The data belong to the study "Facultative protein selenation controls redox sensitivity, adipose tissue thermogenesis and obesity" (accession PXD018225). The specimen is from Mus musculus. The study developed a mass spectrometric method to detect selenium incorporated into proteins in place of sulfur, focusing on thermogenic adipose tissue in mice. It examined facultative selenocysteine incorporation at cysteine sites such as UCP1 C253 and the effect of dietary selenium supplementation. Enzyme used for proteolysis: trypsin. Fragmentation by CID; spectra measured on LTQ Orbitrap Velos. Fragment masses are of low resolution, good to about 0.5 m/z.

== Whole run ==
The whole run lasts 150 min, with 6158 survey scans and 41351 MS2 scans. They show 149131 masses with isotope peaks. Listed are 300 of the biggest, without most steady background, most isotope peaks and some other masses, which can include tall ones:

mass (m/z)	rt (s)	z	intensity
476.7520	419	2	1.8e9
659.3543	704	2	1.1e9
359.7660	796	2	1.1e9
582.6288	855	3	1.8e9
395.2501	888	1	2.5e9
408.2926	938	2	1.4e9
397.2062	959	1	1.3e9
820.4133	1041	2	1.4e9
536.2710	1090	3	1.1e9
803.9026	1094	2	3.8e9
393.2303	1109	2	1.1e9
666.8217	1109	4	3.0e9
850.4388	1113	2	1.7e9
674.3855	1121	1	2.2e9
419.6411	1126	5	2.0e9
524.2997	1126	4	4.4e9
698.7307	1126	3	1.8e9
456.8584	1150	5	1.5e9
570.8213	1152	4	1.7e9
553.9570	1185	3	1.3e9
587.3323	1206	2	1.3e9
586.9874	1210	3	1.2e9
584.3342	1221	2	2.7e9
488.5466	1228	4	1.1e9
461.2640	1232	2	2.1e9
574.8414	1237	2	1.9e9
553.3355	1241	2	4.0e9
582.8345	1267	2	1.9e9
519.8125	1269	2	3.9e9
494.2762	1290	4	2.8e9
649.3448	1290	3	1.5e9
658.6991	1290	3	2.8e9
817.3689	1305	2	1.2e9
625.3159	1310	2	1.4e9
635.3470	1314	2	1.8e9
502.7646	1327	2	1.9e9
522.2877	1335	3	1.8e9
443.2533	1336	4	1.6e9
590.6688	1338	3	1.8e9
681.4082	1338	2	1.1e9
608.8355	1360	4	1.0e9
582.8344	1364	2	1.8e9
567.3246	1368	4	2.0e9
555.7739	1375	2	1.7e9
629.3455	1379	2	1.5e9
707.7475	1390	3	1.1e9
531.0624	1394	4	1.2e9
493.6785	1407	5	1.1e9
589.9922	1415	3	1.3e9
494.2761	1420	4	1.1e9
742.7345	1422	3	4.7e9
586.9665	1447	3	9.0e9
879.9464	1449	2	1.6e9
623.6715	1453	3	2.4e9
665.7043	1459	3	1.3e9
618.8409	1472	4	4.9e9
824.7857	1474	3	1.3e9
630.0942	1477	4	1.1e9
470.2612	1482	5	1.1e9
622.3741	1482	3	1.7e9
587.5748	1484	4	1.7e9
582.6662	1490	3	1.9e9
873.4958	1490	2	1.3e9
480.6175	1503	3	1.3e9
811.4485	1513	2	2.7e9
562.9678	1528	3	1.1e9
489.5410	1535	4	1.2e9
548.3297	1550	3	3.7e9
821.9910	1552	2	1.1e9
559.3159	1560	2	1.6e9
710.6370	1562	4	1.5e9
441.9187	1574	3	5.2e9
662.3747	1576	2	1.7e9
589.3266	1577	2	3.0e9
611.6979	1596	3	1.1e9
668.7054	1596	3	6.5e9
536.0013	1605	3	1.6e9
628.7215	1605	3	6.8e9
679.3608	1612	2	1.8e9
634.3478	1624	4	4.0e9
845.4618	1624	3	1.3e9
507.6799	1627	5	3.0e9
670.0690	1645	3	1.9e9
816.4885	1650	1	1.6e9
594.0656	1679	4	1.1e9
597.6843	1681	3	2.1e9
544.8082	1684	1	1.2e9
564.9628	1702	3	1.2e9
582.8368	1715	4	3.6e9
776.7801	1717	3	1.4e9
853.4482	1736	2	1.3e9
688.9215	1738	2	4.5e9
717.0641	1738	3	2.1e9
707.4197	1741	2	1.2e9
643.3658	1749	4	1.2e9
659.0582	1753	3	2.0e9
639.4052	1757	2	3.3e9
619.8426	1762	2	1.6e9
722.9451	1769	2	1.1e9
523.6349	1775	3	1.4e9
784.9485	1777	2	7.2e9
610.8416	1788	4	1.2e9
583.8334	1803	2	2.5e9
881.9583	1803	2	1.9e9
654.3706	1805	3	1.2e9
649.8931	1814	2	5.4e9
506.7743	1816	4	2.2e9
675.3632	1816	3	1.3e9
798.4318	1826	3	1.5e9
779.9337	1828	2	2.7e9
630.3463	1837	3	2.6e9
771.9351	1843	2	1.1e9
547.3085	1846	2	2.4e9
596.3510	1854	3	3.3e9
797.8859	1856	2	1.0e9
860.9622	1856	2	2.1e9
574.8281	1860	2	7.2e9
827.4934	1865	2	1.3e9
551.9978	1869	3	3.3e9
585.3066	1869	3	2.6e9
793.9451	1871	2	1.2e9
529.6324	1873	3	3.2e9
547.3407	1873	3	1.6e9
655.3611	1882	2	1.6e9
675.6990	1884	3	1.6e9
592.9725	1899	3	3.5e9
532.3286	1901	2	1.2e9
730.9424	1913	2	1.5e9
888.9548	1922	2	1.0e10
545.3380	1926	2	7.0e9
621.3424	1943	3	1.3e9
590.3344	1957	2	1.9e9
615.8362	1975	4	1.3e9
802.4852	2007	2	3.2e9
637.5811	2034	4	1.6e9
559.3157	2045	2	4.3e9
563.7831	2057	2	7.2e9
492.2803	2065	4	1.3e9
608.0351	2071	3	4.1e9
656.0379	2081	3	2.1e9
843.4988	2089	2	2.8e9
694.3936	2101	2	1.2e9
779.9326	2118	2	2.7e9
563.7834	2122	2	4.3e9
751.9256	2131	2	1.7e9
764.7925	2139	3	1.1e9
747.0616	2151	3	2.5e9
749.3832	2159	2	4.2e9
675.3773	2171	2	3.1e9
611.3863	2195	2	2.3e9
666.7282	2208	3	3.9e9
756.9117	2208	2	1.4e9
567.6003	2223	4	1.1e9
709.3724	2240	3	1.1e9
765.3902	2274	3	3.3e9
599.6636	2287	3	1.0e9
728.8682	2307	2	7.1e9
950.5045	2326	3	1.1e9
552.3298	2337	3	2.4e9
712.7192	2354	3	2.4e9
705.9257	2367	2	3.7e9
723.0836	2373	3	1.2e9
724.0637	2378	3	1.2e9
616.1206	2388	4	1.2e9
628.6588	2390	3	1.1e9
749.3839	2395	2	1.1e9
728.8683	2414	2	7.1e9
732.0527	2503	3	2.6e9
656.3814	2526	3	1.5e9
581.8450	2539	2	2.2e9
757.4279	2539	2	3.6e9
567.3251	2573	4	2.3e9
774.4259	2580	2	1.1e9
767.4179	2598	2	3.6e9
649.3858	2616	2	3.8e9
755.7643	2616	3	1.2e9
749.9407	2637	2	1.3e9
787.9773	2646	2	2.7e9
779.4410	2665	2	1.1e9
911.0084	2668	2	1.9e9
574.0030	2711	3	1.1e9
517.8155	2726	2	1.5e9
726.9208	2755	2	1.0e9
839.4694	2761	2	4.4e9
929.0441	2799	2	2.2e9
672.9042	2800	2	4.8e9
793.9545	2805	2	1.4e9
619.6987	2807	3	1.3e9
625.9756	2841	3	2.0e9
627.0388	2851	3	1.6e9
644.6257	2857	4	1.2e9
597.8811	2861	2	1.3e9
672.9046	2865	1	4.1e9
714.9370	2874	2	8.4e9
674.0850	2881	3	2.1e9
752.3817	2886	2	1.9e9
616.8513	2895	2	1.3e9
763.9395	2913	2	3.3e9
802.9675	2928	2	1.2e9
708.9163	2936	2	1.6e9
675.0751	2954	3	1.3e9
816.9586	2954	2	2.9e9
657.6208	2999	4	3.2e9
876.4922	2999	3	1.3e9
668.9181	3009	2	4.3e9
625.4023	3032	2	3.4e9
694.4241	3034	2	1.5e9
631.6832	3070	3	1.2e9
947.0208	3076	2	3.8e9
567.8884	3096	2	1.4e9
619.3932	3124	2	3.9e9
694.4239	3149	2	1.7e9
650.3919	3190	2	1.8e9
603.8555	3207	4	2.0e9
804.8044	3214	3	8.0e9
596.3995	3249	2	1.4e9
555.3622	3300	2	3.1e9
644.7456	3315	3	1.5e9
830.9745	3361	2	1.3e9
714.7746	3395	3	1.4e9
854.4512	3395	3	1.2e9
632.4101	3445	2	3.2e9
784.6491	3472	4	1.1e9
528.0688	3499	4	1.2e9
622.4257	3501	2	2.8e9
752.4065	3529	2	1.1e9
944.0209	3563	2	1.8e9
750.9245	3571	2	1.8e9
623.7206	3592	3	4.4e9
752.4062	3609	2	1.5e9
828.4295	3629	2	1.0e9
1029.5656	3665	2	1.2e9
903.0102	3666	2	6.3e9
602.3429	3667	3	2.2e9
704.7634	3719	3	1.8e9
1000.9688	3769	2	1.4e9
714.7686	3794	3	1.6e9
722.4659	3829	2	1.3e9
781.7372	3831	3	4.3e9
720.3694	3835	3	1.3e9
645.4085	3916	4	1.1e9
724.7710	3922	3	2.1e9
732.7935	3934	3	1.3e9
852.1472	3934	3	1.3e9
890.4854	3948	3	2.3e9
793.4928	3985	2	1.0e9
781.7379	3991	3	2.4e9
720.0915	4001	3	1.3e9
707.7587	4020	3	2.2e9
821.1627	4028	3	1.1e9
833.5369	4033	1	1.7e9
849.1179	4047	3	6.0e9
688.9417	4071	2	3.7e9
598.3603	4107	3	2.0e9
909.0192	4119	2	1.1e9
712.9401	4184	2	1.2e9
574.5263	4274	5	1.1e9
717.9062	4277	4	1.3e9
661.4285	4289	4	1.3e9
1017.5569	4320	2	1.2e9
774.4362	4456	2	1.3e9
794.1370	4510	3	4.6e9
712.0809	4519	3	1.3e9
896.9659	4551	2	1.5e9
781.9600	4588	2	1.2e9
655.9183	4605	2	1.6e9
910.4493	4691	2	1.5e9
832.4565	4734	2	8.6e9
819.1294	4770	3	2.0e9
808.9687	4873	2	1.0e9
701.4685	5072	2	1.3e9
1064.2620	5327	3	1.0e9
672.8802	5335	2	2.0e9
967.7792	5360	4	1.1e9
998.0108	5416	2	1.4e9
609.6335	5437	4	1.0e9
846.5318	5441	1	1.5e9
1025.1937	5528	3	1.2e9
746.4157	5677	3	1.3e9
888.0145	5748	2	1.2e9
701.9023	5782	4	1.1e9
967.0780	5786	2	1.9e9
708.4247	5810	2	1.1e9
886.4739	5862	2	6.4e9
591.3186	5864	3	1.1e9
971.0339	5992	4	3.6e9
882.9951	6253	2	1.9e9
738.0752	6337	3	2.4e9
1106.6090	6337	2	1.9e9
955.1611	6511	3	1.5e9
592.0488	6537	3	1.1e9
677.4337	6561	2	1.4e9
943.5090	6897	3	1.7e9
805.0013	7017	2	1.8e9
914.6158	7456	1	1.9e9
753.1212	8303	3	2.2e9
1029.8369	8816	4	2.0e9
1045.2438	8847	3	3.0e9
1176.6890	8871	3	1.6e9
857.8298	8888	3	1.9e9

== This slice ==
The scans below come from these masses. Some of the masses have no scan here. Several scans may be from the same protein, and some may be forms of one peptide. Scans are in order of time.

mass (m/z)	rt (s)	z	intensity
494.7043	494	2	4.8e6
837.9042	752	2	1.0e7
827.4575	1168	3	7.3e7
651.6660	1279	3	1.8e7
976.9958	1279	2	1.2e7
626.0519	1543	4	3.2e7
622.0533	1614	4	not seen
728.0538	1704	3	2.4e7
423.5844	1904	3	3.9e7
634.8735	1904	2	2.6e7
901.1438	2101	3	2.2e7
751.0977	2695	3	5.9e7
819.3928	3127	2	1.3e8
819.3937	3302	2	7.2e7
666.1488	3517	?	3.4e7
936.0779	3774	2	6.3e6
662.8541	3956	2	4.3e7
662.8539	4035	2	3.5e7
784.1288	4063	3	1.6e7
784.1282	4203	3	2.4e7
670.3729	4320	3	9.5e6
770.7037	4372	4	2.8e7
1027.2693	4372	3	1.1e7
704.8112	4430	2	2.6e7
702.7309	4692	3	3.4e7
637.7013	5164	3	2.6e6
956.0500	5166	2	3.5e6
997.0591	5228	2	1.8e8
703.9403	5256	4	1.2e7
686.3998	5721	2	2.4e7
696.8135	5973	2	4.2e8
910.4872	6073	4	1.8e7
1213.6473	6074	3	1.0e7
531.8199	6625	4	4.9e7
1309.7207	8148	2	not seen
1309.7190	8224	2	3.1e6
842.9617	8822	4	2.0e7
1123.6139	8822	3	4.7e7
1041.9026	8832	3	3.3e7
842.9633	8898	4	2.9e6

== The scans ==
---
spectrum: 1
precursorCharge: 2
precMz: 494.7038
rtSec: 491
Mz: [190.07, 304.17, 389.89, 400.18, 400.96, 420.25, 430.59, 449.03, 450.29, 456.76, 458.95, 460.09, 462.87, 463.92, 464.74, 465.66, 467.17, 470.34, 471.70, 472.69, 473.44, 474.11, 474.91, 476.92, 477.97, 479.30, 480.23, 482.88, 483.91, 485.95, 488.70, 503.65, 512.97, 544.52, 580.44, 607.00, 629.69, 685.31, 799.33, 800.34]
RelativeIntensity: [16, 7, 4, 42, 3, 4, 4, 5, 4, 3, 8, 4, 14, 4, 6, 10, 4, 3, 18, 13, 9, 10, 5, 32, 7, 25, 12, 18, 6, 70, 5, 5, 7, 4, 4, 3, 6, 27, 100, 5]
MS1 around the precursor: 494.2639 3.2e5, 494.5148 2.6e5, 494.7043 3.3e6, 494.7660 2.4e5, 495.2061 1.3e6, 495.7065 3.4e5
Call: [Acetyl]-M[Oxidation]NPNC[Nethylmaleimide]AR [medium]
Peak annotations: 474.11 y3; 685.31 y5; 799.33 y6; 400.18 y6 2+; 190.07 b1; 304.17 b2; 485.95 p-H2O 2+; 800.34 y6 13C

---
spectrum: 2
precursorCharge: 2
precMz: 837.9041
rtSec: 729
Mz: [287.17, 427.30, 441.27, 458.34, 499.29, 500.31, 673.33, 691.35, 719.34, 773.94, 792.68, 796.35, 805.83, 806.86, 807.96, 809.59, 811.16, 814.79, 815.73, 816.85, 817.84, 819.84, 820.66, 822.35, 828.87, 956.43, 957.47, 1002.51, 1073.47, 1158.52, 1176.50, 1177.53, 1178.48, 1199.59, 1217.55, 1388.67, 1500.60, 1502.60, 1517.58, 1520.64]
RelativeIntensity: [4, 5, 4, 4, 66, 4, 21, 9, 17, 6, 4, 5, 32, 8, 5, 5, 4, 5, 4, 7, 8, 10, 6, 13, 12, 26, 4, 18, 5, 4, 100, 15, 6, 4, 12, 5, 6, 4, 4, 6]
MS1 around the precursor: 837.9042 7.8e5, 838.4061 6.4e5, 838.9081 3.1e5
Call: [TMT6plex]-GPDGYPGEAGSPGER [high]
Peak annotations: 458.34 y4; 673.33 y7; 956.43 y10; 1176.50 y12; 1388.67 y14; 499.29 b3; 719.34 b5; 1002.51 b8; 1073.47 b9; 1217.55 b11; 1500.60 b14; 441.27 y4-NH3; 1158.52 y12-H2O; 1199.59 b11-H2O; 691.35 a5; 828.87 p-H2O 2+; 500.31 b3 13C; 957.47 y10 13C; 1177.53 y12 13C

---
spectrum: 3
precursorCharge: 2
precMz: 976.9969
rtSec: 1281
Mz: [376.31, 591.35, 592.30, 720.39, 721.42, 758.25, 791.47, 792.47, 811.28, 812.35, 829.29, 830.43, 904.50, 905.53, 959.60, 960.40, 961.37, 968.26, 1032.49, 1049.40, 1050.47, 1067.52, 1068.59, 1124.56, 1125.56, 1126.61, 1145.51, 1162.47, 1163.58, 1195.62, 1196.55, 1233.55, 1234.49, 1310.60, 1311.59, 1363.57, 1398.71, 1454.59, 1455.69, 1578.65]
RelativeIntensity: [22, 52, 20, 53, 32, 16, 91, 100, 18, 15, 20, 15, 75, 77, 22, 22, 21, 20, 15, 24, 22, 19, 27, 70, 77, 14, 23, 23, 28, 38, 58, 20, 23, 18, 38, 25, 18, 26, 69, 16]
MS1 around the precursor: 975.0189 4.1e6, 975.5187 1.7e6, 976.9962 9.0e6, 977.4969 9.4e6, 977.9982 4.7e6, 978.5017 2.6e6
Call: AGLEQGSDAGYLAESQK[TMT6plex] [high]
Peak annotations: 376.31 y1; 591.35 y3; 720.39 y4; 791.47 y5; 904.50 y6; 1067.52 y7; 1124.56 y8; 1195.62 y9; 1310.60 y10; 1454.59 y12; 758.25 b8; 829.29 b9; 1049.40 b11; 1162.47 b12; 1233.55 b13; 811.28 b9-H2O; 1032.49 b11-NH3; 1145.51 b12-NH3; 968.26 p-H2O 2+; 592.30 y3 13C; 721.42 y4 13C

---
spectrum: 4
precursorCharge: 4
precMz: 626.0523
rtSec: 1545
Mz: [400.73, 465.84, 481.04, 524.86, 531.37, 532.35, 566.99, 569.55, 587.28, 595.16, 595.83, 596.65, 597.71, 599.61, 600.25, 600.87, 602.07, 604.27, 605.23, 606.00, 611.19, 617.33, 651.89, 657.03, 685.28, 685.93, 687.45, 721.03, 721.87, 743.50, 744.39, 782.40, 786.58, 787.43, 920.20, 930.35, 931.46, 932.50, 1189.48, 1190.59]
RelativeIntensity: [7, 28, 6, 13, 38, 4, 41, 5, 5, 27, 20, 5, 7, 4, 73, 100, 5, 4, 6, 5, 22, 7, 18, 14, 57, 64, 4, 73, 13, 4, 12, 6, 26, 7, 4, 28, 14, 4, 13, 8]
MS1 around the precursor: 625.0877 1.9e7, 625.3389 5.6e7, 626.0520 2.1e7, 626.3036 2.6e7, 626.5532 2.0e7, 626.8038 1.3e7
Call: [TMT6plex]-GTC[Nethylmaleimide]AGWMAGIPGHPGHNGTP[Oxidation]GR [very low] or [TMT6plex]-GTC[Nethylmaleimide]AGWMAGIP[Oxidation]GHPGHNGTPGR [very low] or [TMT6plex]-GTC[Nethylmaleimide]AGWMAGIPGHP[Oxidation]GHNGTPGR [very low]
The site of the modification is ambiguous.
Peak annotations, taking the likeliest candidate: 617.33 y6; 600.25 y12 2+; 400.73 y12 3+; 657.03 y13 2+; 685.28 y14 2+; 721.03 y15 2+; 481.04 y15 3+; 786.58 y16 2+; 524.86 y16 3+; 687.45 b4; 744.39 b5; 930.35 b6; 465.84 b6 2+; 531.37 b7 2+; 566.99 b8 2+; 1189.48 b9; 651.89 b10 2+; 931.46 b6 13C; 1190.59 b9 13C

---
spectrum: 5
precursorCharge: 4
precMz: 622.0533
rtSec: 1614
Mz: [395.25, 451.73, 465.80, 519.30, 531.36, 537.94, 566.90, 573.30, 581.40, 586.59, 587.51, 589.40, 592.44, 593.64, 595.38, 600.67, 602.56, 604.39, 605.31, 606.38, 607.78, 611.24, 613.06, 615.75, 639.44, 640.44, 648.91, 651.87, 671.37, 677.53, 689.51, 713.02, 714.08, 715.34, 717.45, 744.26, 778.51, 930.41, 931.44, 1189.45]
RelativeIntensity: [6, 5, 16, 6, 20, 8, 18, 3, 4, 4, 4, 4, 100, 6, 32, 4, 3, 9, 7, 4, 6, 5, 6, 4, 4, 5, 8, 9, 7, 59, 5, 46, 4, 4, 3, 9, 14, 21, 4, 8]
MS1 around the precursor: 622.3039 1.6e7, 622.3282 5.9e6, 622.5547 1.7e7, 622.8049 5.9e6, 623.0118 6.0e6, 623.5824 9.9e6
Call: [TMT6plex]-GTC[Nethylmaleimide]AGWMAGIPGHPGHNGTPGR [fairly high]
Peak annotations: 592.44 y12 2+; 648.91 y13 2+; 677.53 y14 2+; 713.02 y15 2+; 778.51 y16 2+; 581.40 y17 3+; 744.26 b5; 930.41 b6; 465.80 b6 2+; 531.36 b7 2+; 566.90 b8 2+; 1189.45 b9; 595.38 b9 2+; 651.87 b10 2+; 931.44 b6 13C

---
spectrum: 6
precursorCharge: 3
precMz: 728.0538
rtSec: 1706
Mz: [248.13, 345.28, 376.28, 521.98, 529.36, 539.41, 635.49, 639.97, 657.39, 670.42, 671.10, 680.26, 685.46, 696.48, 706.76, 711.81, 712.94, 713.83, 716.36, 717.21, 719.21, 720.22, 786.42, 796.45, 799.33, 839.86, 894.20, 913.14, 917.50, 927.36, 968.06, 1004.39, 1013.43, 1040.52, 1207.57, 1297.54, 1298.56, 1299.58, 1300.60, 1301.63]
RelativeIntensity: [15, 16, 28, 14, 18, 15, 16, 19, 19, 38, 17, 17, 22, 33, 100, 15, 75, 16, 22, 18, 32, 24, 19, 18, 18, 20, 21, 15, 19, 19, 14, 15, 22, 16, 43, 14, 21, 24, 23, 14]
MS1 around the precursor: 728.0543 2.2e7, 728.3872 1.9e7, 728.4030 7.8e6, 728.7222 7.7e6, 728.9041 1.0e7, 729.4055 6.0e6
Call: [TMT6plex]-AGLEQGSDAGYLAESQK[TMT6plex] [low]
Peak annotations: 376.28 y1; 913.14 y15 2+; 639.97 b11 2+; 696.48 b12 2+; 796.45 b14 2+; 839.86 b15 2+; 1040.52 b9-H2O; 719.21 y12-H2O 2+ or y12-NH3 2+

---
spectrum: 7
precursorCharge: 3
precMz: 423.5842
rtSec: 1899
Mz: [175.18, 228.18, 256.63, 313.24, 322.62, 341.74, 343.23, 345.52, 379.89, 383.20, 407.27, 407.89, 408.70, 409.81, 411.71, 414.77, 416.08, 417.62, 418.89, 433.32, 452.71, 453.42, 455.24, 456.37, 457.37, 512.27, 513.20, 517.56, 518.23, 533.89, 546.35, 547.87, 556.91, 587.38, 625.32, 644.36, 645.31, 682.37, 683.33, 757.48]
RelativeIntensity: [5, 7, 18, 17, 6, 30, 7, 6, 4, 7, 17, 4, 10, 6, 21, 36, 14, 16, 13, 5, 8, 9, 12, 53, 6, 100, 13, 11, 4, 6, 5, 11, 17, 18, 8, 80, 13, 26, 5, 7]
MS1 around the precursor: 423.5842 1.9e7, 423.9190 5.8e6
Call: [TMT6plex]-QPAVMPVAAR [high]
Peak annotations: 175.18 y1; 416.08 y4; 644.36 y6; 322.62 y6 2+; 407.89 y8 2+; 456.37 y9 2+; 455.24 b2; 625.32 b4; 512.27 b8 2+; 547.87 b9 2+; 417.62 p-H2O 3+; 645.31 y6 13C

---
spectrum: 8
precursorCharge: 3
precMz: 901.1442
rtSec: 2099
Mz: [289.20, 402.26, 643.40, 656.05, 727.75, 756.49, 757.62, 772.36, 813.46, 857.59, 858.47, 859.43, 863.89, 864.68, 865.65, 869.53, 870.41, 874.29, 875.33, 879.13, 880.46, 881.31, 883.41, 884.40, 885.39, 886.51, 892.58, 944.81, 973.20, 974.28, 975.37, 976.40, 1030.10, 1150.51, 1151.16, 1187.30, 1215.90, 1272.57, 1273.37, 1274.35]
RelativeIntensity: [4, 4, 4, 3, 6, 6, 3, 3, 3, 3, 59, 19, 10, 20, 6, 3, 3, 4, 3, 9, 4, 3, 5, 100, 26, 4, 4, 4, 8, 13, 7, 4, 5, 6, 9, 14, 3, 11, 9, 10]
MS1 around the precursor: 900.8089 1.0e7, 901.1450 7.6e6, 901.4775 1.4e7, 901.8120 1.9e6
Call: [TMT6plex]-GDAGLLGPK[TMT6plex]GETGDVGMTGAEGPR picked at isotope +1 [fairly high]
Peak annotations: 974.28 y10; 944.81 y17 2+; 973.20 y18 2+; 402.26 b2; 643.40 b5; 756.49 b6; 813.46 b7; 727.75 b11 2+; 863.89 b14 2+; 858.47 y9-NH3; 892.58 b8-H2O; 757.62 b6 13C; 859.43 y9-NH3 13C; 975.37 y10 13C

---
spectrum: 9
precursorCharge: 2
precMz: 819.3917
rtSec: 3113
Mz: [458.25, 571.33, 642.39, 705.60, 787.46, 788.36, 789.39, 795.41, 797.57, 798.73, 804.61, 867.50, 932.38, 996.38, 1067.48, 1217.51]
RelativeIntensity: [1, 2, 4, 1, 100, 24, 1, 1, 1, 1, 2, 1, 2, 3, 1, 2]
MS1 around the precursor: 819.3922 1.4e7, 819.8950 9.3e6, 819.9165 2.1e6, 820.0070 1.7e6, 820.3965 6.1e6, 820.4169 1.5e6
Call: [TMT6plex]-C[Nethylmaleimide]LAPMMSEVM[Oxidation]R [low] or [TMT6plex]-C[Nethylmaleimide]LAPM[Oxidation]MSEVMR [very low] or [TMT6plex]-C[Nethylmaleimide]LAPMM[Oxidation]SEVMR [very low]
The site of the modification is ambiguous.
Peak annotations, taking the likeliest candidate: 996.38 y8; 458.25 b1; 571.33 b2; 642.39 b3

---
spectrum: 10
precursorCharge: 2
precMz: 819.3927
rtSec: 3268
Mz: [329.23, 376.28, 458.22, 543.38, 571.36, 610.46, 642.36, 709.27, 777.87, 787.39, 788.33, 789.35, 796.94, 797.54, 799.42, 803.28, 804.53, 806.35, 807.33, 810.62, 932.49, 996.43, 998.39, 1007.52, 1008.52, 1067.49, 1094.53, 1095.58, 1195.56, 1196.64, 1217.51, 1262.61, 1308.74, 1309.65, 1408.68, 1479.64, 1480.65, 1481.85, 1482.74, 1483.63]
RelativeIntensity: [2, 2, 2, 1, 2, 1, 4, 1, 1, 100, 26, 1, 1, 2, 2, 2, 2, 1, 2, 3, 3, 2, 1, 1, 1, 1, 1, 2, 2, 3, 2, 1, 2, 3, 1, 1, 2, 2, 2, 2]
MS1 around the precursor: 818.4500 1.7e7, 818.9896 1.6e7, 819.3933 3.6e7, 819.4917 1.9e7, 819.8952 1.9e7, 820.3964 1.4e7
Call: [TMT6plex]-C[Nethylmaleimide]LAPMMSEVM[Oxidation]R [low] or [TMT6plex]-C[Nethylmaleimide]LAPMM[Oxidation]SEVMR [very low] or [TMT6plex]-C[Nethylmaleimide]LAPM[Oxidation]MSEVMR [very low]
The site of the modification is ambiguous.
Peak annotations, taking the likeliest candidate: 996.43 y8; 642.36 b3; 1217.51 b8; 810.62 p-H2O 2+

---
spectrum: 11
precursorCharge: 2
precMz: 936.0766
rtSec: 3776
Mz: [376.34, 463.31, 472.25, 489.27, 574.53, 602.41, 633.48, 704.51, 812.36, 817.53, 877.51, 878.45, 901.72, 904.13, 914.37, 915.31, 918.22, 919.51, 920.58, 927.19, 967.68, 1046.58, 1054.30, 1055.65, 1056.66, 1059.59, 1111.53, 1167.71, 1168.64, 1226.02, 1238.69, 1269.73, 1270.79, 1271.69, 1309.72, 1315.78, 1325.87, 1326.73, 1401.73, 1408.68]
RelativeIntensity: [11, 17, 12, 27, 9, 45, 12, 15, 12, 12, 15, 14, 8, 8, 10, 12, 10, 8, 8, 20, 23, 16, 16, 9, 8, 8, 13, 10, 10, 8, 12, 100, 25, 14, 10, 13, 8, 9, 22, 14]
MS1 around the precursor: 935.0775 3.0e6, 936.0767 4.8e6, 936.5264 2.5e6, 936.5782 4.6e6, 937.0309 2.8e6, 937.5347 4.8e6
Call: [TMT6plex]-TSALPINQIAAVSK[TMT6plex] [high]
Peak annotations: 376.34 y1; 463.31 y2; 633.48 y4; 704.51 y5; 817.53 y6; 1059.59 y8; 1269.73 y10; 489.27 b3; 602.41 b4; 812.36 b6; 1167.71 b9; 1238.69 b10; 1309.72 b11; 1408.68 b12; 927.19 p-H2O 2+; 1270.79 y10 13C

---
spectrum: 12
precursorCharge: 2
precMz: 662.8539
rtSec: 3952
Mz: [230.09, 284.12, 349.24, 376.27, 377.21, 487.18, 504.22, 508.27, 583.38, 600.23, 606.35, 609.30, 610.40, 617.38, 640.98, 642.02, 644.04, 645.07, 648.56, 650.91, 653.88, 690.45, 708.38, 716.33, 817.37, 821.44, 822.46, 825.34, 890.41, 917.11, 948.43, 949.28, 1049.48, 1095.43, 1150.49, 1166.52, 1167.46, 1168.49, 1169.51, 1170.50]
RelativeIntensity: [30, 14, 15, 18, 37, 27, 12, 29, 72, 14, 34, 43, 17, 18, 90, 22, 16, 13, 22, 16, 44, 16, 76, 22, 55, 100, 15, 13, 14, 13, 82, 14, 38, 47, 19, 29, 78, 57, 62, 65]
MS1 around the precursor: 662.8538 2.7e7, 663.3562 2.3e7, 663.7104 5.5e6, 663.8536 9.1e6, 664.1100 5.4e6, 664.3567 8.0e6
Call: [TMT6plex]-FMTVLC[Nethylmaleimide]TR [high]
Peak annotations: 504.22 y3; 617.38 y4; 716.33 y5; 817.37 y6; 948.43 y7; 377.21 b1; 508.27 b2; 609.30 b3; 708.38 b4; 821.44 b5; 1049.48 b6; 1150.49 b7; 487.18 y3-NH3; 600.23 y4-NH3; 690.45 b4-H2O; 349.24 a1; 653.88 p-H2O 2+; 610.40 b3 13C; 822.46 b5 13C; 949.28 y7 13C

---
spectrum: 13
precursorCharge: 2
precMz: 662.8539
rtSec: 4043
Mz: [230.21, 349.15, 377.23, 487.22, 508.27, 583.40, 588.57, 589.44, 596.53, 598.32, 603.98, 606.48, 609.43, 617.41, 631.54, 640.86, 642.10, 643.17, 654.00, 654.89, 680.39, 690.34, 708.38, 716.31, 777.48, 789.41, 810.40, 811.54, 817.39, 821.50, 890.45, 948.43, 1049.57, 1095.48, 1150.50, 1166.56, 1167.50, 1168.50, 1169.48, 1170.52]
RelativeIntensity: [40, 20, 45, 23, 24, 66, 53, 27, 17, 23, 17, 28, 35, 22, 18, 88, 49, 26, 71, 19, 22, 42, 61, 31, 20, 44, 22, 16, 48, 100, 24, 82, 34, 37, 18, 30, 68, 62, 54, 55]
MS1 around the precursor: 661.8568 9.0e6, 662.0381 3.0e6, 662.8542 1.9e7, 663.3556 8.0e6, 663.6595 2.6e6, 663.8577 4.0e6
Same precursor as scan 12, but 2 min later. Recurring here: scan 12's b4, b5, b6, b7, y4, y5, y6 and y7.
Call: [TMT6plex]-FMTVLC[Nethylmaleimide]TR [high]
Peak annotations: 617.41 y4; 716.31 y5; 817.39 y6; 948.43 y7; 377.23 b1; 508.27 b2; 609.43 b3; 708.38 b4; 821.50 b5; 1049.57 b6; 1150.50 b7; 487.22 y3-NH3; 690.34 b4-H2O; 349.15 a1; 680.39 a4; 654.00 p-H2O 2+

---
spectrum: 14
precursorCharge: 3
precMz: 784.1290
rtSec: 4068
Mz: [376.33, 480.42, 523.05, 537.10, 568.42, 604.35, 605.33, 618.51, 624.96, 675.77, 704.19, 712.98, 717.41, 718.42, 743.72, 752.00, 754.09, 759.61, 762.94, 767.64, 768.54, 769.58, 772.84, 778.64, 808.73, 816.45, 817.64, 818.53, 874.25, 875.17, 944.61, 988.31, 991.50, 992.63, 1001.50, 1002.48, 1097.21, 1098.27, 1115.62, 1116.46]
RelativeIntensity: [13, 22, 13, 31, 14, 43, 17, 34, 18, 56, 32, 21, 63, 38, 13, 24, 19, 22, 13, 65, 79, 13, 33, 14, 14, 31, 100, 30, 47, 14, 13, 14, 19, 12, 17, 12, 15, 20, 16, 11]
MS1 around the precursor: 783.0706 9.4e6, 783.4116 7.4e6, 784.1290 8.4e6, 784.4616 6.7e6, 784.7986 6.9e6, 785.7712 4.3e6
Call: [TMT6plex]-K[TMT6plex]ALMGLYNGQVLC[Nethylmaleimide]K[TMT6plex] [high]
Peak annotations: 376.33 y1; 604.35 y2; 717.41 y3; 816.45 y4; 944.61 y5; 1001.50 y6; 1115.62 y7; 480.42 b5 2+; 537.10 b6 2+; 618.51 b7 2+; 675.77 b8 2+; 704.19 b9 2+; 817.64 b11 2+; 874.25 b12 2+; 988.31 b13 2+; 605.33 y2 13C; 718.42 y3 13C; 1002.48 y6 13C; 1116.46 y7 13C

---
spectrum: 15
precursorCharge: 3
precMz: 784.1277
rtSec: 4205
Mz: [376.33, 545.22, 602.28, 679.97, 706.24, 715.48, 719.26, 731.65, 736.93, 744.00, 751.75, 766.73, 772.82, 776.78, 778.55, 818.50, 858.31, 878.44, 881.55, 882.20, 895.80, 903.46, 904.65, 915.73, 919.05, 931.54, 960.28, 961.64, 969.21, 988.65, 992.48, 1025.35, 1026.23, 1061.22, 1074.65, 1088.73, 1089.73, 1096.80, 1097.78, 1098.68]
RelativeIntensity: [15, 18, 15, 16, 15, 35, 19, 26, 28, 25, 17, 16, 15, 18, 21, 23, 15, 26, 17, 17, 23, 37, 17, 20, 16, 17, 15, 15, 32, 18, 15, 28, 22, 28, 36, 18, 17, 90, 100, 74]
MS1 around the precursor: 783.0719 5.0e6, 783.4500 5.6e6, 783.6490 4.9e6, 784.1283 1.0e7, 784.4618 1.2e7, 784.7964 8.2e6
Call: [TMT6plex]-ALMGLYNGQVLC[Nethylmaleimide]K[TMT6plex]K[TMT6plex] [high]
Peak annotations: 376.33 y1; 961.64 y3; 1074.65 y4; 679.97 y7 2+; 736.93 y8 2+; 818.50 y9 2+; 903.46 y11 2+; 969.21 y12 2+; 545.22 b3; 602.28 b4; 878.44 b6; 992.48 b7; 715.48 b5 or y2-H2O

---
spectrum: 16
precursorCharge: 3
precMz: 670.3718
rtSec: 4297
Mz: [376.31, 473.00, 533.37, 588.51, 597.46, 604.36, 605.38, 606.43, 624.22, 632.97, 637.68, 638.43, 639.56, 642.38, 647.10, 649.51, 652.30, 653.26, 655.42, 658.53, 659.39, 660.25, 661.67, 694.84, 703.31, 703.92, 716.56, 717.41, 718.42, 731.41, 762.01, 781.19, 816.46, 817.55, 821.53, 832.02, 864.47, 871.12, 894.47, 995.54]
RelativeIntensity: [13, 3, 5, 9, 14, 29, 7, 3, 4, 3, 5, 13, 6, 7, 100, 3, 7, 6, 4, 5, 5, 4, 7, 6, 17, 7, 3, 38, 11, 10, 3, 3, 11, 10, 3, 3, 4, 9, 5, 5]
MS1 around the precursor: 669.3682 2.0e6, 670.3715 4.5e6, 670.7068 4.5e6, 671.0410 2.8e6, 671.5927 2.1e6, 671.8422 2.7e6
Relative to scan 14, this peptide measures about 341.27 Da lighter. Recurring here: scan 14's y1, y2, y3 and y4. Moved by the same mass, divided by the ion's charge: scan 14's b11 2+ to 647.10 (b10 2+ here), b12 2+ to 703.31 (b11 2+ here).
Call: [TMT6plex]-ALM[Oxidation]GLYNGQVLC[Nethylmaleimide]K[TMT6plex] [high]
Peak annotations: 376.31 y1; 604.36 y2; 717.41 y3; 816.46 y4; 731.41 b5; 894.47 b6; 597.46 b9 2+; 647.10 b10 2+; 703.31 b11 2+; 588.51 b9-H2O 2+; 605.38 y2 13C; 718.42 y3 13C

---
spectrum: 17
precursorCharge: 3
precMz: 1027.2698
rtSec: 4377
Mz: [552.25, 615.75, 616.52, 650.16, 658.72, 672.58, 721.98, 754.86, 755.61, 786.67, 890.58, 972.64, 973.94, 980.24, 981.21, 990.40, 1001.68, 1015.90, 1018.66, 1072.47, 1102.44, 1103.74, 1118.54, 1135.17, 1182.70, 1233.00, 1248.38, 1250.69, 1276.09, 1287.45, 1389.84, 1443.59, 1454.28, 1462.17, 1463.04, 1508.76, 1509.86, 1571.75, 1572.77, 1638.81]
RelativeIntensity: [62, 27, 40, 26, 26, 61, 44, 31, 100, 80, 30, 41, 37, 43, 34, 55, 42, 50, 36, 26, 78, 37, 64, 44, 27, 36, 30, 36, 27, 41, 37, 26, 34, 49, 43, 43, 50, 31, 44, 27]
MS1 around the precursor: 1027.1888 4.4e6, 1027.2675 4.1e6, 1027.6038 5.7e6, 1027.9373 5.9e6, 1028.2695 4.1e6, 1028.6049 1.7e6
Call: [TMT6plex]-K[TMT6plex]MGLVDQLVEPLGPGIK[TMT6plex]SPEER [fairly high]
Peak annotations: 650.16 y10 2+; 1508.76 y12; 754.86 y12 2+; 615.75 b7 2+; 672.58 b8 2+; 721.98 b9 2+; 1571.75 b10; 786.67 b10 2+; 1276.09 b18 2+; 1509.86 y12 13C

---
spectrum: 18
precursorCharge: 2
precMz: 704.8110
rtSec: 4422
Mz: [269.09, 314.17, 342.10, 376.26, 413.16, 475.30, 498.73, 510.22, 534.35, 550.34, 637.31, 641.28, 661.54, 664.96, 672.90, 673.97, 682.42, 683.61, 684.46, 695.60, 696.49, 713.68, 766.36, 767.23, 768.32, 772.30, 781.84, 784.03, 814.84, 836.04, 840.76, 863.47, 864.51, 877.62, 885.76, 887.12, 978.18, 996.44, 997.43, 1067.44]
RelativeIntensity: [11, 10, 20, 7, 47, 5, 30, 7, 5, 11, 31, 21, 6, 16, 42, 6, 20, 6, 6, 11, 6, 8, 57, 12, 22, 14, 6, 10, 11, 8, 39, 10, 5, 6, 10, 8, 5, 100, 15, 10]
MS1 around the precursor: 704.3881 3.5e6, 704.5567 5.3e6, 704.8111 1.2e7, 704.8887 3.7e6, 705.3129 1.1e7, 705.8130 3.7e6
Call: C[Nethylmaleimide]LAPMMSEVM[Oxidation]R [high]
Peak annotations: 550.34 y4; 637.31 y5; 768.32 y6; 996.44 y8; 498.73 y8 2+; 1067.44 y9; 534.35 y9 2+; 342.10 b2; 413.16 b3; 510.22 b4; 641.28 b5; 772.30 b6; 314.17 a2; 695.60 p-H2O 2+; 997.43 y8 13C

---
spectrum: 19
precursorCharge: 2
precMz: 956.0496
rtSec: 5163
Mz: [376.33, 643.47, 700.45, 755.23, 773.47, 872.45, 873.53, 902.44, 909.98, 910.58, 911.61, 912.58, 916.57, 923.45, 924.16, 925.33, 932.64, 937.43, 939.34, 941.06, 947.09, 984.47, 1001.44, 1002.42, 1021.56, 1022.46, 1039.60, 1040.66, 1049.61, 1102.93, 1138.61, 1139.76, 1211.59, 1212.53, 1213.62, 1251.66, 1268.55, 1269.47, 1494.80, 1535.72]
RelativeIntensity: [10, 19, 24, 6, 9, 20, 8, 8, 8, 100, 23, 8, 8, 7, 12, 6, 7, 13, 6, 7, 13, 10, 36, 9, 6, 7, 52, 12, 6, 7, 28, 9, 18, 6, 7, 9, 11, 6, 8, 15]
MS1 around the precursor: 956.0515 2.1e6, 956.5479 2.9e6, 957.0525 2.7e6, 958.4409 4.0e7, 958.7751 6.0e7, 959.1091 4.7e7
Call: M[Oxidation]GLVDQLVEPLGPGIK[TMT6plex] [high]
Peak annotations: 376.33 y1; 643.47 y4; 700.45 y5; 910.58 y7; 1039.60 y8; 1138.61 y9; 1251.66 y10; 1494.80 y12; 773.47 b7; 872.45 b8; 1001.44 b9; 1211.59 b11; 1268.55 b12; 1535.72 b15; 1021.56 y8-H2O; 1022.46 y8-NH3; 755.23 b7-H2O; 984.47 b9-NH3; 947.09 p-H2O 2+; 873.53 b8 13C; 911.61 y7 13C; 1002.42 b9 13C; 1040.66 y8 13C; 1139.76 y9 13C; 1212.53 b11 13C; 1269.47 b12 13C

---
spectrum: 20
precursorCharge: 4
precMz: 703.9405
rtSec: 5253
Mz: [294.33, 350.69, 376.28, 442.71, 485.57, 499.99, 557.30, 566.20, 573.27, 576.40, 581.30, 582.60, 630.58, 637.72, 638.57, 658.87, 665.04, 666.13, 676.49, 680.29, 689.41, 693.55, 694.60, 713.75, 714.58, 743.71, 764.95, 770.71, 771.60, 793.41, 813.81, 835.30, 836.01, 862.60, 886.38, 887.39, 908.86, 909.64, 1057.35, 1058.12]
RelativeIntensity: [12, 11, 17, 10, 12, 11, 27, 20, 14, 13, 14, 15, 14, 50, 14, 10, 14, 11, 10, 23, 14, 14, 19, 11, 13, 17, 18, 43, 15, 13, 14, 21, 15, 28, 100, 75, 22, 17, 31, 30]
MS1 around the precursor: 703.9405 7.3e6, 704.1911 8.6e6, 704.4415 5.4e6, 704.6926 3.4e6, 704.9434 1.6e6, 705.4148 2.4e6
Call: [TMT6plex]-K[TMT6plex]IPSLFEIVVRPTGQLAEK[TMT6plex] [high]
Peak annotations: 376.28 y1; 576.40 y3; 689.41 y4; 770.71 y12 2+; 835.30 y13 2+; 557.30 y13 3+; 908.86 y14 2+; 1057.35 y17 2+; 294.33 b1 2+; 350.69 b2 2+; 442.71 b4 2+; 637.72 b7 2+; 743.71 b9 2+; 793.41 b10 2+; 581.30 b11 3+

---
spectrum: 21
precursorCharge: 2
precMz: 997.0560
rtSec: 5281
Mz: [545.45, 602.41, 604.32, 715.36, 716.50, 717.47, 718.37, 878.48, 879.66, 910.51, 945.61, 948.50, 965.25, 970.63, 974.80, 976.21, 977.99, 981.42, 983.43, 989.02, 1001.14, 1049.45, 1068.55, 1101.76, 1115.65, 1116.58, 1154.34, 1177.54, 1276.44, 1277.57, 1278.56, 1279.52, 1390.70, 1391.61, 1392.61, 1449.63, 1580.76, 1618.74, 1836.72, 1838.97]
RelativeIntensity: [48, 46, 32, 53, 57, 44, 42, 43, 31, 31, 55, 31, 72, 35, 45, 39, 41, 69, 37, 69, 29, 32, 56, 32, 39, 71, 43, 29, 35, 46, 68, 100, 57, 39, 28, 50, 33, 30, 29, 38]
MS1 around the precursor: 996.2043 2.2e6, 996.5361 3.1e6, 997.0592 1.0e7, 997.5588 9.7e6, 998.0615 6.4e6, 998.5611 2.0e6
Against scan 16, this peptide measures about 16.00 Da lighter. Shared peaks include that scan's y2. Shifted by that mass: that scan's b5 to 715.36, b6 to 878.48.
Call: [TMT6plex]-ALMGLYNGQVLC[Nethylmaleimide]K[TMT6plex] [high]
Peak annotations: 604.32 y2; 1115.65 y7; 1278.56 y8; 545.45 b3; 602.41 b4; 715.36 b5; 878.48 b6; 1049.45 b8; 1177.54 b9; 879.66 b6 13C

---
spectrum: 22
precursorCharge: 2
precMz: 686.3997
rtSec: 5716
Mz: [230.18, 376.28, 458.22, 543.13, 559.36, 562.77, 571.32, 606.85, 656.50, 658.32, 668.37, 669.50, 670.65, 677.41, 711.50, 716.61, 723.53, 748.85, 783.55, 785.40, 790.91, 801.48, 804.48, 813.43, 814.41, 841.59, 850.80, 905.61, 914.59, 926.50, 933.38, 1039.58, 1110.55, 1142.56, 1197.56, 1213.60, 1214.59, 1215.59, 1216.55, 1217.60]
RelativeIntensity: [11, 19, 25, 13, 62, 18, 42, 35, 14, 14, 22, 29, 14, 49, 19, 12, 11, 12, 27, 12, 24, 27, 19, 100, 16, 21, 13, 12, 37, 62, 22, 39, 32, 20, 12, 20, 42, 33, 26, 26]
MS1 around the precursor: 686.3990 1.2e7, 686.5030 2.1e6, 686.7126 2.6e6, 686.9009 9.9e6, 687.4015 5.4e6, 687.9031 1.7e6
Call: [TMT6plex]-C[Nethylmaleimide]LIEILASR [high]
Peak annotations: 559.36 y5; 801.48 y7; 914.59 y8; 458.22 b1; 571.32 b2; 813.43 b4; 926.50 b5; 1039.58 b6; 1110.55 b7; 1197.56 b8; 783.55 y7-H2O; 656.50 a3; 785.40 a4; 677.41 p-H2O 2+; 814.41 b4 13C

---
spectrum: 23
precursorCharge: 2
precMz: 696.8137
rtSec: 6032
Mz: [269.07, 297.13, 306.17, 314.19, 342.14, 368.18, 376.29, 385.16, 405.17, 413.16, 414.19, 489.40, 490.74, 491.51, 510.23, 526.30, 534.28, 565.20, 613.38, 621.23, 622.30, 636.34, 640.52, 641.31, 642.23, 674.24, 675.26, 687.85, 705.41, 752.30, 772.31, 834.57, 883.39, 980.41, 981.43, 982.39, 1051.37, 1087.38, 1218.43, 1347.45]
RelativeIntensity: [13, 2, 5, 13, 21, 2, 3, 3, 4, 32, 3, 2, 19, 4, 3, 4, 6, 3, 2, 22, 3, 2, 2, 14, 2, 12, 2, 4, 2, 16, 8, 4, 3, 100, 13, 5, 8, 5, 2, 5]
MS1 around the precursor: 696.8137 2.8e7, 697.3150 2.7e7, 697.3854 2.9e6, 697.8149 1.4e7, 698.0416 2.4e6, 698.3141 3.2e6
Against scan 18, this peptide measures about 15.99 Da lighter. Recurring here: scan 18's b2, b3, b4, b5 and b6. Shifted by that mass, divided by the ion's charge: scan 18's y4 to 534.28, y5 to 621.23, y6 to 752.30, y8 to 980.41, y8 2+ to 490.74.
Call: C[Nethylmaleimide]LAPMMSEVMR [high]
Peak annotations: 306.17 y2; 405.17 y3; 534.28 y4; 621.23 y5; 752.30 y6; 883.39 y7; 980.41 y8; 490.74 y8 2+; 1051.37 y9; 526.30 y9 2+; 342.14 b2; 413.16 b3; 510.23 b4; 641.31 b5; 772.31 b6; 1087.38 b9; 1218.43 b10; 314.19 a2; 385.16 a3; 687.85 p-H2O 2+; 414.19 b3 13C; 622.30 y5 13C; 642.23 b5 13C; 981.43 y8 13C

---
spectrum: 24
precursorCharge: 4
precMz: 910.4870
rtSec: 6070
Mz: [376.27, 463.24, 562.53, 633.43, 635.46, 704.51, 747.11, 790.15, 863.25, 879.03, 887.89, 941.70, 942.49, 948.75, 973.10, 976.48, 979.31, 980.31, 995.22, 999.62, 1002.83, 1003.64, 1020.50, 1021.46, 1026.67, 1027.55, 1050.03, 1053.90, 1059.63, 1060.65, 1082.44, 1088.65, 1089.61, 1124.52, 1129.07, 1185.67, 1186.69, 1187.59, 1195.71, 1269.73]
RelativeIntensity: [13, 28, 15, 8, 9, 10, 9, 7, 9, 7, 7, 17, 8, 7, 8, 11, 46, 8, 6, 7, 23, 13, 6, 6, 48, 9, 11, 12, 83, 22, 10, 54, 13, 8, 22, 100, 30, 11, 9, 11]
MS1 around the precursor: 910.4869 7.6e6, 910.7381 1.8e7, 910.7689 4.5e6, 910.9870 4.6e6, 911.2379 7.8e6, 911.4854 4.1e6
Against scan 11, this peptide measures about 1767.78 Da heavier. Recurring here: scan 11's y1, y2, y4, y5, y8 and y10.
Call: [TMT6plex]-EVESVTPEHC[Nethylmaleimide]IFASNTSALPINQIAAVSK[TMT6plex] [fairly high]
Peak annotations: 376.27 y1; 463.24 y2; 562.53 y3; 633.43 y4; 704.51 y5; 1059.63 y8; 1269.73 y10; 635.46 y10 2+; 790.15 b11 2+; 999.62 b15 2+; 1050.03 b16 2+; 1129.07 b18 2+; 1185.67 b19 2+; 948.75 y17-H2O 2+; 1082.44 b8-H2O; 1060.65 y8 13C

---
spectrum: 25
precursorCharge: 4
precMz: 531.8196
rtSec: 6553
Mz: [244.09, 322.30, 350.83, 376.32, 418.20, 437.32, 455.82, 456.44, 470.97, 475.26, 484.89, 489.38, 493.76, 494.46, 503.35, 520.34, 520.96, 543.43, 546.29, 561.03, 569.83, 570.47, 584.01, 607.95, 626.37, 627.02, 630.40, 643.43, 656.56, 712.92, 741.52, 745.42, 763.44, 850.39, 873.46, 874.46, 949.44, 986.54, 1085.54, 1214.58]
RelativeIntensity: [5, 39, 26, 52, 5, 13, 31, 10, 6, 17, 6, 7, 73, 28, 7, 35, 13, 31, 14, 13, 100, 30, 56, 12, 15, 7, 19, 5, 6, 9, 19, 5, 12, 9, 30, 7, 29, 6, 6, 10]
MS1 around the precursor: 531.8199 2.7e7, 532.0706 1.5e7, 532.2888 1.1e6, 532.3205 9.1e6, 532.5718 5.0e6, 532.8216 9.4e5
Compared with scan 19, the neutral mass is about 213.16 Da heavier. The peaks in common include that scan's y1 and y4. Moved by the same mass: that scan's b7 to 986.54, b8 to 1085.54, b9 to 1214.58.
Call: [TMT6plex]-MGLVDQLVEPLGPGIK[TMT6plex] [high]
Peak annotations: 376.32 y1; 489.38 y2; 546.29 y3; 643.43 y4; 322.30 y4 2+; 350.83 y5 2+; 455.82 y7 2+; 520.34 y8 2+; 569.83 y9 2+; 418.20 b2; 630.40 b4; 745.42 b5; 873.46 b6; 437.32 b6 2+; 986.54 b7; 493.76 b7 2+; 1085.54 b8; 543.43 b8 2+; 1214.58 b9; 607.95 b9 2+; 656.56 b10 2+; 712.92 b11 2+; 741.52 b12 2+; 561.03 y9-H2O 2+; 503.35 a3; 626.37 y10 2+ or y4-NH3; 874.46 b6 13C

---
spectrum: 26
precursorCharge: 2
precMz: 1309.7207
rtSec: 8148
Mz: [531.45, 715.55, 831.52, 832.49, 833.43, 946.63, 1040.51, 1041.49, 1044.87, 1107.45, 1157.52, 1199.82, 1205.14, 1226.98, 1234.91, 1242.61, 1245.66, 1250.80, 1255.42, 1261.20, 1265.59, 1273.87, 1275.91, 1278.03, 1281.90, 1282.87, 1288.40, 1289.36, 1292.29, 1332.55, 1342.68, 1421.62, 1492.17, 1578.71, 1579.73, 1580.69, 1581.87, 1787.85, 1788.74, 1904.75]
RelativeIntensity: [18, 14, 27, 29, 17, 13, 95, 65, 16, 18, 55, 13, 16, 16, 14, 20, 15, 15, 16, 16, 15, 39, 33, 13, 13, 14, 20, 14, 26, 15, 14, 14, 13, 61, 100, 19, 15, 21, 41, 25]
Call: [TMT6plex]-LSTPSPLDGTFC[Nethylmaleimide]VDSIAALK[TMT6plex] [fairly high]
Peak annotations: 831.52 y6; 946.63 y7; 1273.87 y9; 1578.71 y12; 1044.87 y17 2+; 531.45 b3; 715.55 b5; 1040.51 b8; 1787.85 b14; 1041.49 b8 13C

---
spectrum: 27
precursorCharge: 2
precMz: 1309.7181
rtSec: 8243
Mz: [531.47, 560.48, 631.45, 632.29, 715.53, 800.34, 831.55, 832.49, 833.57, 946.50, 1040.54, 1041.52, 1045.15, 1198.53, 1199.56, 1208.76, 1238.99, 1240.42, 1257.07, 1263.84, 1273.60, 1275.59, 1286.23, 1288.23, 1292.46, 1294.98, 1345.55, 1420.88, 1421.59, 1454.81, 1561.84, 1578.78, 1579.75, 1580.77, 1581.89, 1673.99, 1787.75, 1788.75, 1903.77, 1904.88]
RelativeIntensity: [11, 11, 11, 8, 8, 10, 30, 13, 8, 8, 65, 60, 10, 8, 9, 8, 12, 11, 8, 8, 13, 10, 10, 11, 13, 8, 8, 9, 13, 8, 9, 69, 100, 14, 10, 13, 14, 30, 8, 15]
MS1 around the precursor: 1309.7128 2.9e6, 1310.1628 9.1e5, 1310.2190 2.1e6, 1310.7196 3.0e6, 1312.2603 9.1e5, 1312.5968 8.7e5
The same precursor as scan 26, but 2 min later. Recurring here: scan 26's b3, b5, b8, b14, y6, y7, y9 and y12.
Call: [TMT6plex]-LSTPSPLDGTFC[Nethylmaleimide]VDSIAALK[TMT6plex] [high]
Peak annotations: 560.48 y3; 631.45 y4; 831.55 y6; 946.50 y7; 1273.60 y9; 1420.88 y10; 1578.78 y12; 1903.77 y15; 531.47 b3; 715.53 b5; 1040.54 b8; 1198.53 b10; 1345.55 b11; 1787.75 b14; 1561.84 y12-NH3; 1788.75 y14-H2O; 832.49 y6 13C

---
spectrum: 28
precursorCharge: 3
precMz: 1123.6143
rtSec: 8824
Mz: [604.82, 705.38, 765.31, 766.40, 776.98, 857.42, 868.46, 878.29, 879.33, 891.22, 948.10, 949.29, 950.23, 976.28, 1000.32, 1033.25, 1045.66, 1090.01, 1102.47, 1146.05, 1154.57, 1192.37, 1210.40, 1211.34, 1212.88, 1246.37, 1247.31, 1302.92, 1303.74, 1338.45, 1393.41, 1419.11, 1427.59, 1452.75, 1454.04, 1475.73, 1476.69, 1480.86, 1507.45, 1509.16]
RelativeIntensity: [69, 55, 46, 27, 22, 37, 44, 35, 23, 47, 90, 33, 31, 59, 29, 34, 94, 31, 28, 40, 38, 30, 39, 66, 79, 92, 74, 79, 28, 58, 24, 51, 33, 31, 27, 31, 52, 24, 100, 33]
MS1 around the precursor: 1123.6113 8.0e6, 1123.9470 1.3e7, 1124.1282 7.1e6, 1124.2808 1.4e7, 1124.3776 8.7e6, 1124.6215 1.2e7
Call: [TMT6plex]-SPK[TMT6plex]PVVAAISGSC[Nethylmaleimide]LGGGLELAIAC[Nethylmaleimide]QYR [high]
Peak annotations: 765.31 y5; 878.29 y6; 1475.73 y13; 868.46 b4; 604.82 b8 2+; 776.98 b12 2+; 891.22 b13 2+; 976.28 b15 2+; 1033.25 b17 2+; 1090.01 b18 2+; 1154.57 b19 2+; 1246.37 b21 2+; 1302.92 b22 2+; 1338.45 b23 2+; 1452.75 b24 2+; 766.40 y5 13C; 879.33 y6 13C

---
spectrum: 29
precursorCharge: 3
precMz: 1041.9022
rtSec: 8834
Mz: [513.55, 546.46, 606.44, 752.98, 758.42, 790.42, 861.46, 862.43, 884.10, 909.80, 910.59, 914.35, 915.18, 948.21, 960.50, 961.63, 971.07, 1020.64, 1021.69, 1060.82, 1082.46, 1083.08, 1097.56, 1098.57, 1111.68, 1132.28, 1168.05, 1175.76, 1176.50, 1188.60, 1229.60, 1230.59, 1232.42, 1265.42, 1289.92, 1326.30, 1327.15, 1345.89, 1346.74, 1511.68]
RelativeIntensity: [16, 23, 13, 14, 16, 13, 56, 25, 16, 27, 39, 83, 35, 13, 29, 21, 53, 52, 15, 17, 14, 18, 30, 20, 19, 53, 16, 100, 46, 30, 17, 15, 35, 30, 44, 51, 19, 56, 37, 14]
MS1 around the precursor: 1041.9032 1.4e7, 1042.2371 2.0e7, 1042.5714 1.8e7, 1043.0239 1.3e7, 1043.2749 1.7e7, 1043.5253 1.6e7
Call: [TMT6plex]-GFPVGAATLADEVGVDVAQHVAEDLGK[TMT6plex] [fairly high]
Peak annotations: 546.46 y3; 790.42 y5; 861.46 y6; 960.50 y7; 1097.56 y8; 948.21 y16 2+; 1345.89 y25 2+; 758.42 b6; 1229.60 b11; 914.35 b17 2+; 1082.46 b20 2+; 1132.28 b21 2+; 1168.05 b22 2+; 1232.42 b23 2+; 1289.92 b24 2+; 862.43 y6 13C; 961.63 y7 13C; 1098.57 y8 13C; 1230.59 b11 13C

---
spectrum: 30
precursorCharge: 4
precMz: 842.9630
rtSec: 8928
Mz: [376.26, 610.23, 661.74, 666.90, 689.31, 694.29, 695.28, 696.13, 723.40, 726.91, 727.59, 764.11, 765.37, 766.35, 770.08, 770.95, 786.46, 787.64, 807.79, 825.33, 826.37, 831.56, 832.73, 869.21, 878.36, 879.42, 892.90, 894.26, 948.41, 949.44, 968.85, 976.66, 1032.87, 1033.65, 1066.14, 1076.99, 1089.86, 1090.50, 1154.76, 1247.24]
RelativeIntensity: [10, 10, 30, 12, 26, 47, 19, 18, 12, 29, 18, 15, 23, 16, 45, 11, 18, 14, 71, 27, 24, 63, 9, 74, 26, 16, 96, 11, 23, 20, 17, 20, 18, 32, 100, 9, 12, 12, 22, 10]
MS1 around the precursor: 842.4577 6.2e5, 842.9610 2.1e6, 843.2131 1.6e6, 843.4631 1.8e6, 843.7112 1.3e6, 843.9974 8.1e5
The same neutral mass as scan 28, at another charge, but 2 min later. The peaks in common include scan 28's b18 2+, y5 and y6.
Call: [TMT6plex]-SPK[TMT6plex]PVVAAISGSC[Nethylmaleimide]LGGGLELAIAC[Nethylmaleimide]QYR [fairly high]
Peak annotations: 694.29 y4; 765.37 y5; 878.36 y6; 661.74 b9 2+; 1089.86 b18 2+; 695.28 y4 13C; 879.42 y6 13C

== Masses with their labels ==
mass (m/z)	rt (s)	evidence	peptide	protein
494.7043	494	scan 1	[Acetyl]-M[Oxidation]NPNC[Nethylmaleimide]AR (uncertain)	Lasp1, if the peptide is right
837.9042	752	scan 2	[TMT6plex]-GPDGYPGEAGSPGER	Col6a2
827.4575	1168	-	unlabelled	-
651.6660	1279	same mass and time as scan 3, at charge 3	AGLEQGSDAGYLAESQK[TMT6plex]	Hadha
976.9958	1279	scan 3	AGLEQGSDAGYLAESQK[TMT6plex]	Hadha
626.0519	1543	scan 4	[TMT6plex]-GTC[Nethylmaleimide]AGWMAGIPGHPGHNGTP[Oxidation]GR (only a guess)	Adipoq, if the peptide is right
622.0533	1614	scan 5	[TMT6plex]-GTC[Nethylmaleimide]AGWMAGIPGHPGHNGTPGR	Adipoq
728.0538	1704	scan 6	[TMT6plex]-AGLEQGSDAGYLAESQK[TMT6plex] (uncertain)	Hadha, if the peptide is right
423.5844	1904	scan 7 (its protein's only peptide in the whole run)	[TMT6plex]-QPAVMPVAAR	RIKEN cDNA 4933427D14 gene (A0A0N4SUT6) (rests on one peptide)
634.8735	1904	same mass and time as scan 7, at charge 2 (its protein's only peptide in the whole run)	[TMT6plex]-QPAVMPVAAR	RIKEN cDNA 4933427D14 gene (A0A0N4SUT6) (rests on one peptide)
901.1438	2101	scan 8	[TMT6plex]-GDAGLLGPK[TMT6plex]GETGDVGMTGAEGPR picked at isotope +1	Adipoq
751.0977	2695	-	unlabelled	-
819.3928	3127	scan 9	[TMT6plex]-C[Nethylmaleimide]LAPMMSEVM[Oxidation]R (site uncertain)	Hadha
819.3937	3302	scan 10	[TMT6plex]-C[Nethylmaleimide]LAPMMSEVM[Oxidation]R (site uncertain)	Hadha
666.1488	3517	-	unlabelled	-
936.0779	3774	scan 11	[TMT6plex]-TSALPINQIAAVSK[TMT6plex]	Hadha
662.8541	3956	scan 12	[TMT6plex]-FMTVLC[Nethylmaleimide]TR	Anxa6
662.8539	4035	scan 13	[TMT6plex]-FMTVLC[Nethylmaleimide]TR	Anxa6
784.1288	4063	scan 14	[TMT6plex]-K[TMT6plex]ALMGLYNGQVLC[Nethylmaleimide]K[TMT6plex]	Hadha
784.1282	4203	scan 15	[TMT6plex]-ALMGLYNGQVLC[Nethylmaleimide]K[TMT6plex]K[TMT6plex]	Hadha
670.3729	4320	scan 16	[TMT6plex]-ALM[Oxidation]GLYNGQVLC[Nethylmaleimide]K[TMT6plex]	Hadha
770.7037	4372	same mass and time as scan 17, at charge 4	[TMT6plex]-K[TMT6plex]MGLVDQLVEPLGPGIK[TMT6plex]SPEER	Hadha
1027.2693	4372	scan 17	[TMT6plex]-K[TMT6plex]MGLVDQLVEPLGPGIK[TMT6plex]SPEER	Hadha
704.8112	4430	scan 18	C[Nethylmaleimide]LAPMMSEVM[Oxidation]R	Hadha
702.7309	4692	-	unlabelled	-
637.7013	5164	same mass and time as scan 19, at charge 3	M[Oxidation]GLVDQLVEPLGPGIK[TMT6plex]	Hadha
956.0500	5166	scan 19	M[Oxidation]GLVDQLVEPLGPGIK[TMT6plex]	Hadha
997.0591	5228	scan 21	[TMT6plex]-ALMGLYNGQVLC[Nethylmaleimide]K[TMT6plex]	Hadha
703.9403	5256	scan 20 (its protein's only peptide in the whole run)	[TMT6plex]-K[TMT6plex]IPSLFEIVVRPTGQLAEK[TMT6plex]	Zc3h4 (rests on one peptide)
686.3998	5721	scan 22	[TMT6plex]-C[Nethylmaleimide]LIEILASR	Anxa6 (or a close relative)
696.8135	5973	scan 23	C[Nethylmaleimide]LAPMMSEVMR	Hadha
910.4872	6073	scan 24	[TMT6plex]-EVESVTPEHC[Nethylmaleimide]IFASNTSALPINQIAAVSK[TMT6plex]	Hadha
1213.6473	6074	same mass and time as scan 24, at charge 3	[TMT6plex]-EVESVTPEHC[Nethylmaleimide]IFASNTSALPINQIAAVSK[TMT6plex]	Hadha
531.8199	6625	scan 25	[TMT6plex]-MGLVDQLVEPLGPGIK[TMT6plex]	Hadha
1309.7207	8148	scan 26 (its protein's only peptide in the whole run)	[TMT6plex]-LSTPSPLDGTFC[Nethylmaleimide]VDSIAALK[TMT6plex]	Trex1 (rests on one peptide)
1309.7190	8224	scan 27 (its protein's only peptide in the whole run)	[TMT6plex]-LSTPSPLDGTFC[Nethylmaleimide]VDSIAALK[TMT6plex]	Trex1 (rests on one peptide)
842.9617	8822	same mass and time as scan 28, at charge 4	[TMT6plex]-SPK[TMT6plex]PVVAAISGSC[Nethylmaleimide]LGGGLELAIAC[Nethylmaleimide]QYR	Hadha
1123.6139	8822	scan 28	[TMT6plex]-SPK[TMT6plex]PVVAAISGSC[Nethylmaleimide]LGGGLELAIAC[Nethylmaleimide]QYR	Hadha
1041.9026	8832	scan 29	[TMT6plex]-GFPVGAATLADEVGVDVAQHVAEDLGK[TMT6plex]	Hadha
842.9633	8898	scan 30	[TMT6plex]-SPK[TMT6plex]PVVAAISGSC[Nethylmaleimide]LGGGLELAIAC[Nethylmaleimide]QYR	Hadha

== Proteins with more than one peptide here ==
- Scans 3, 9, 10, 11, 14, 15, 16, 17, 18, 19, 21, 23, 24, 25, 28, 29 and 30: 11 peptides of Trifunctional enzyme subunit alpha, mitochondrial (Hadha, Q8BMS1). These scans cover residues 133-159, 214-235, 310-326, 337-351, 461-489, 550-560 and 579-605 of its 763 residues. Scan 6 may belong here too.
- Scans 5 and 8: 2 peptides of Adiponectin (Adipoq, Q60994). These scans cover residues 37-58 and 72-95 of its 247 residues. Scan 4 may belong here too.
- Scans 12, 13 and 22: 2 peptides of Annexin A6 (Anxa6, P14824). These scans cover residues 114-122 and 547-554 of its 673 residues. 1 of the peptides could also come from a close relative.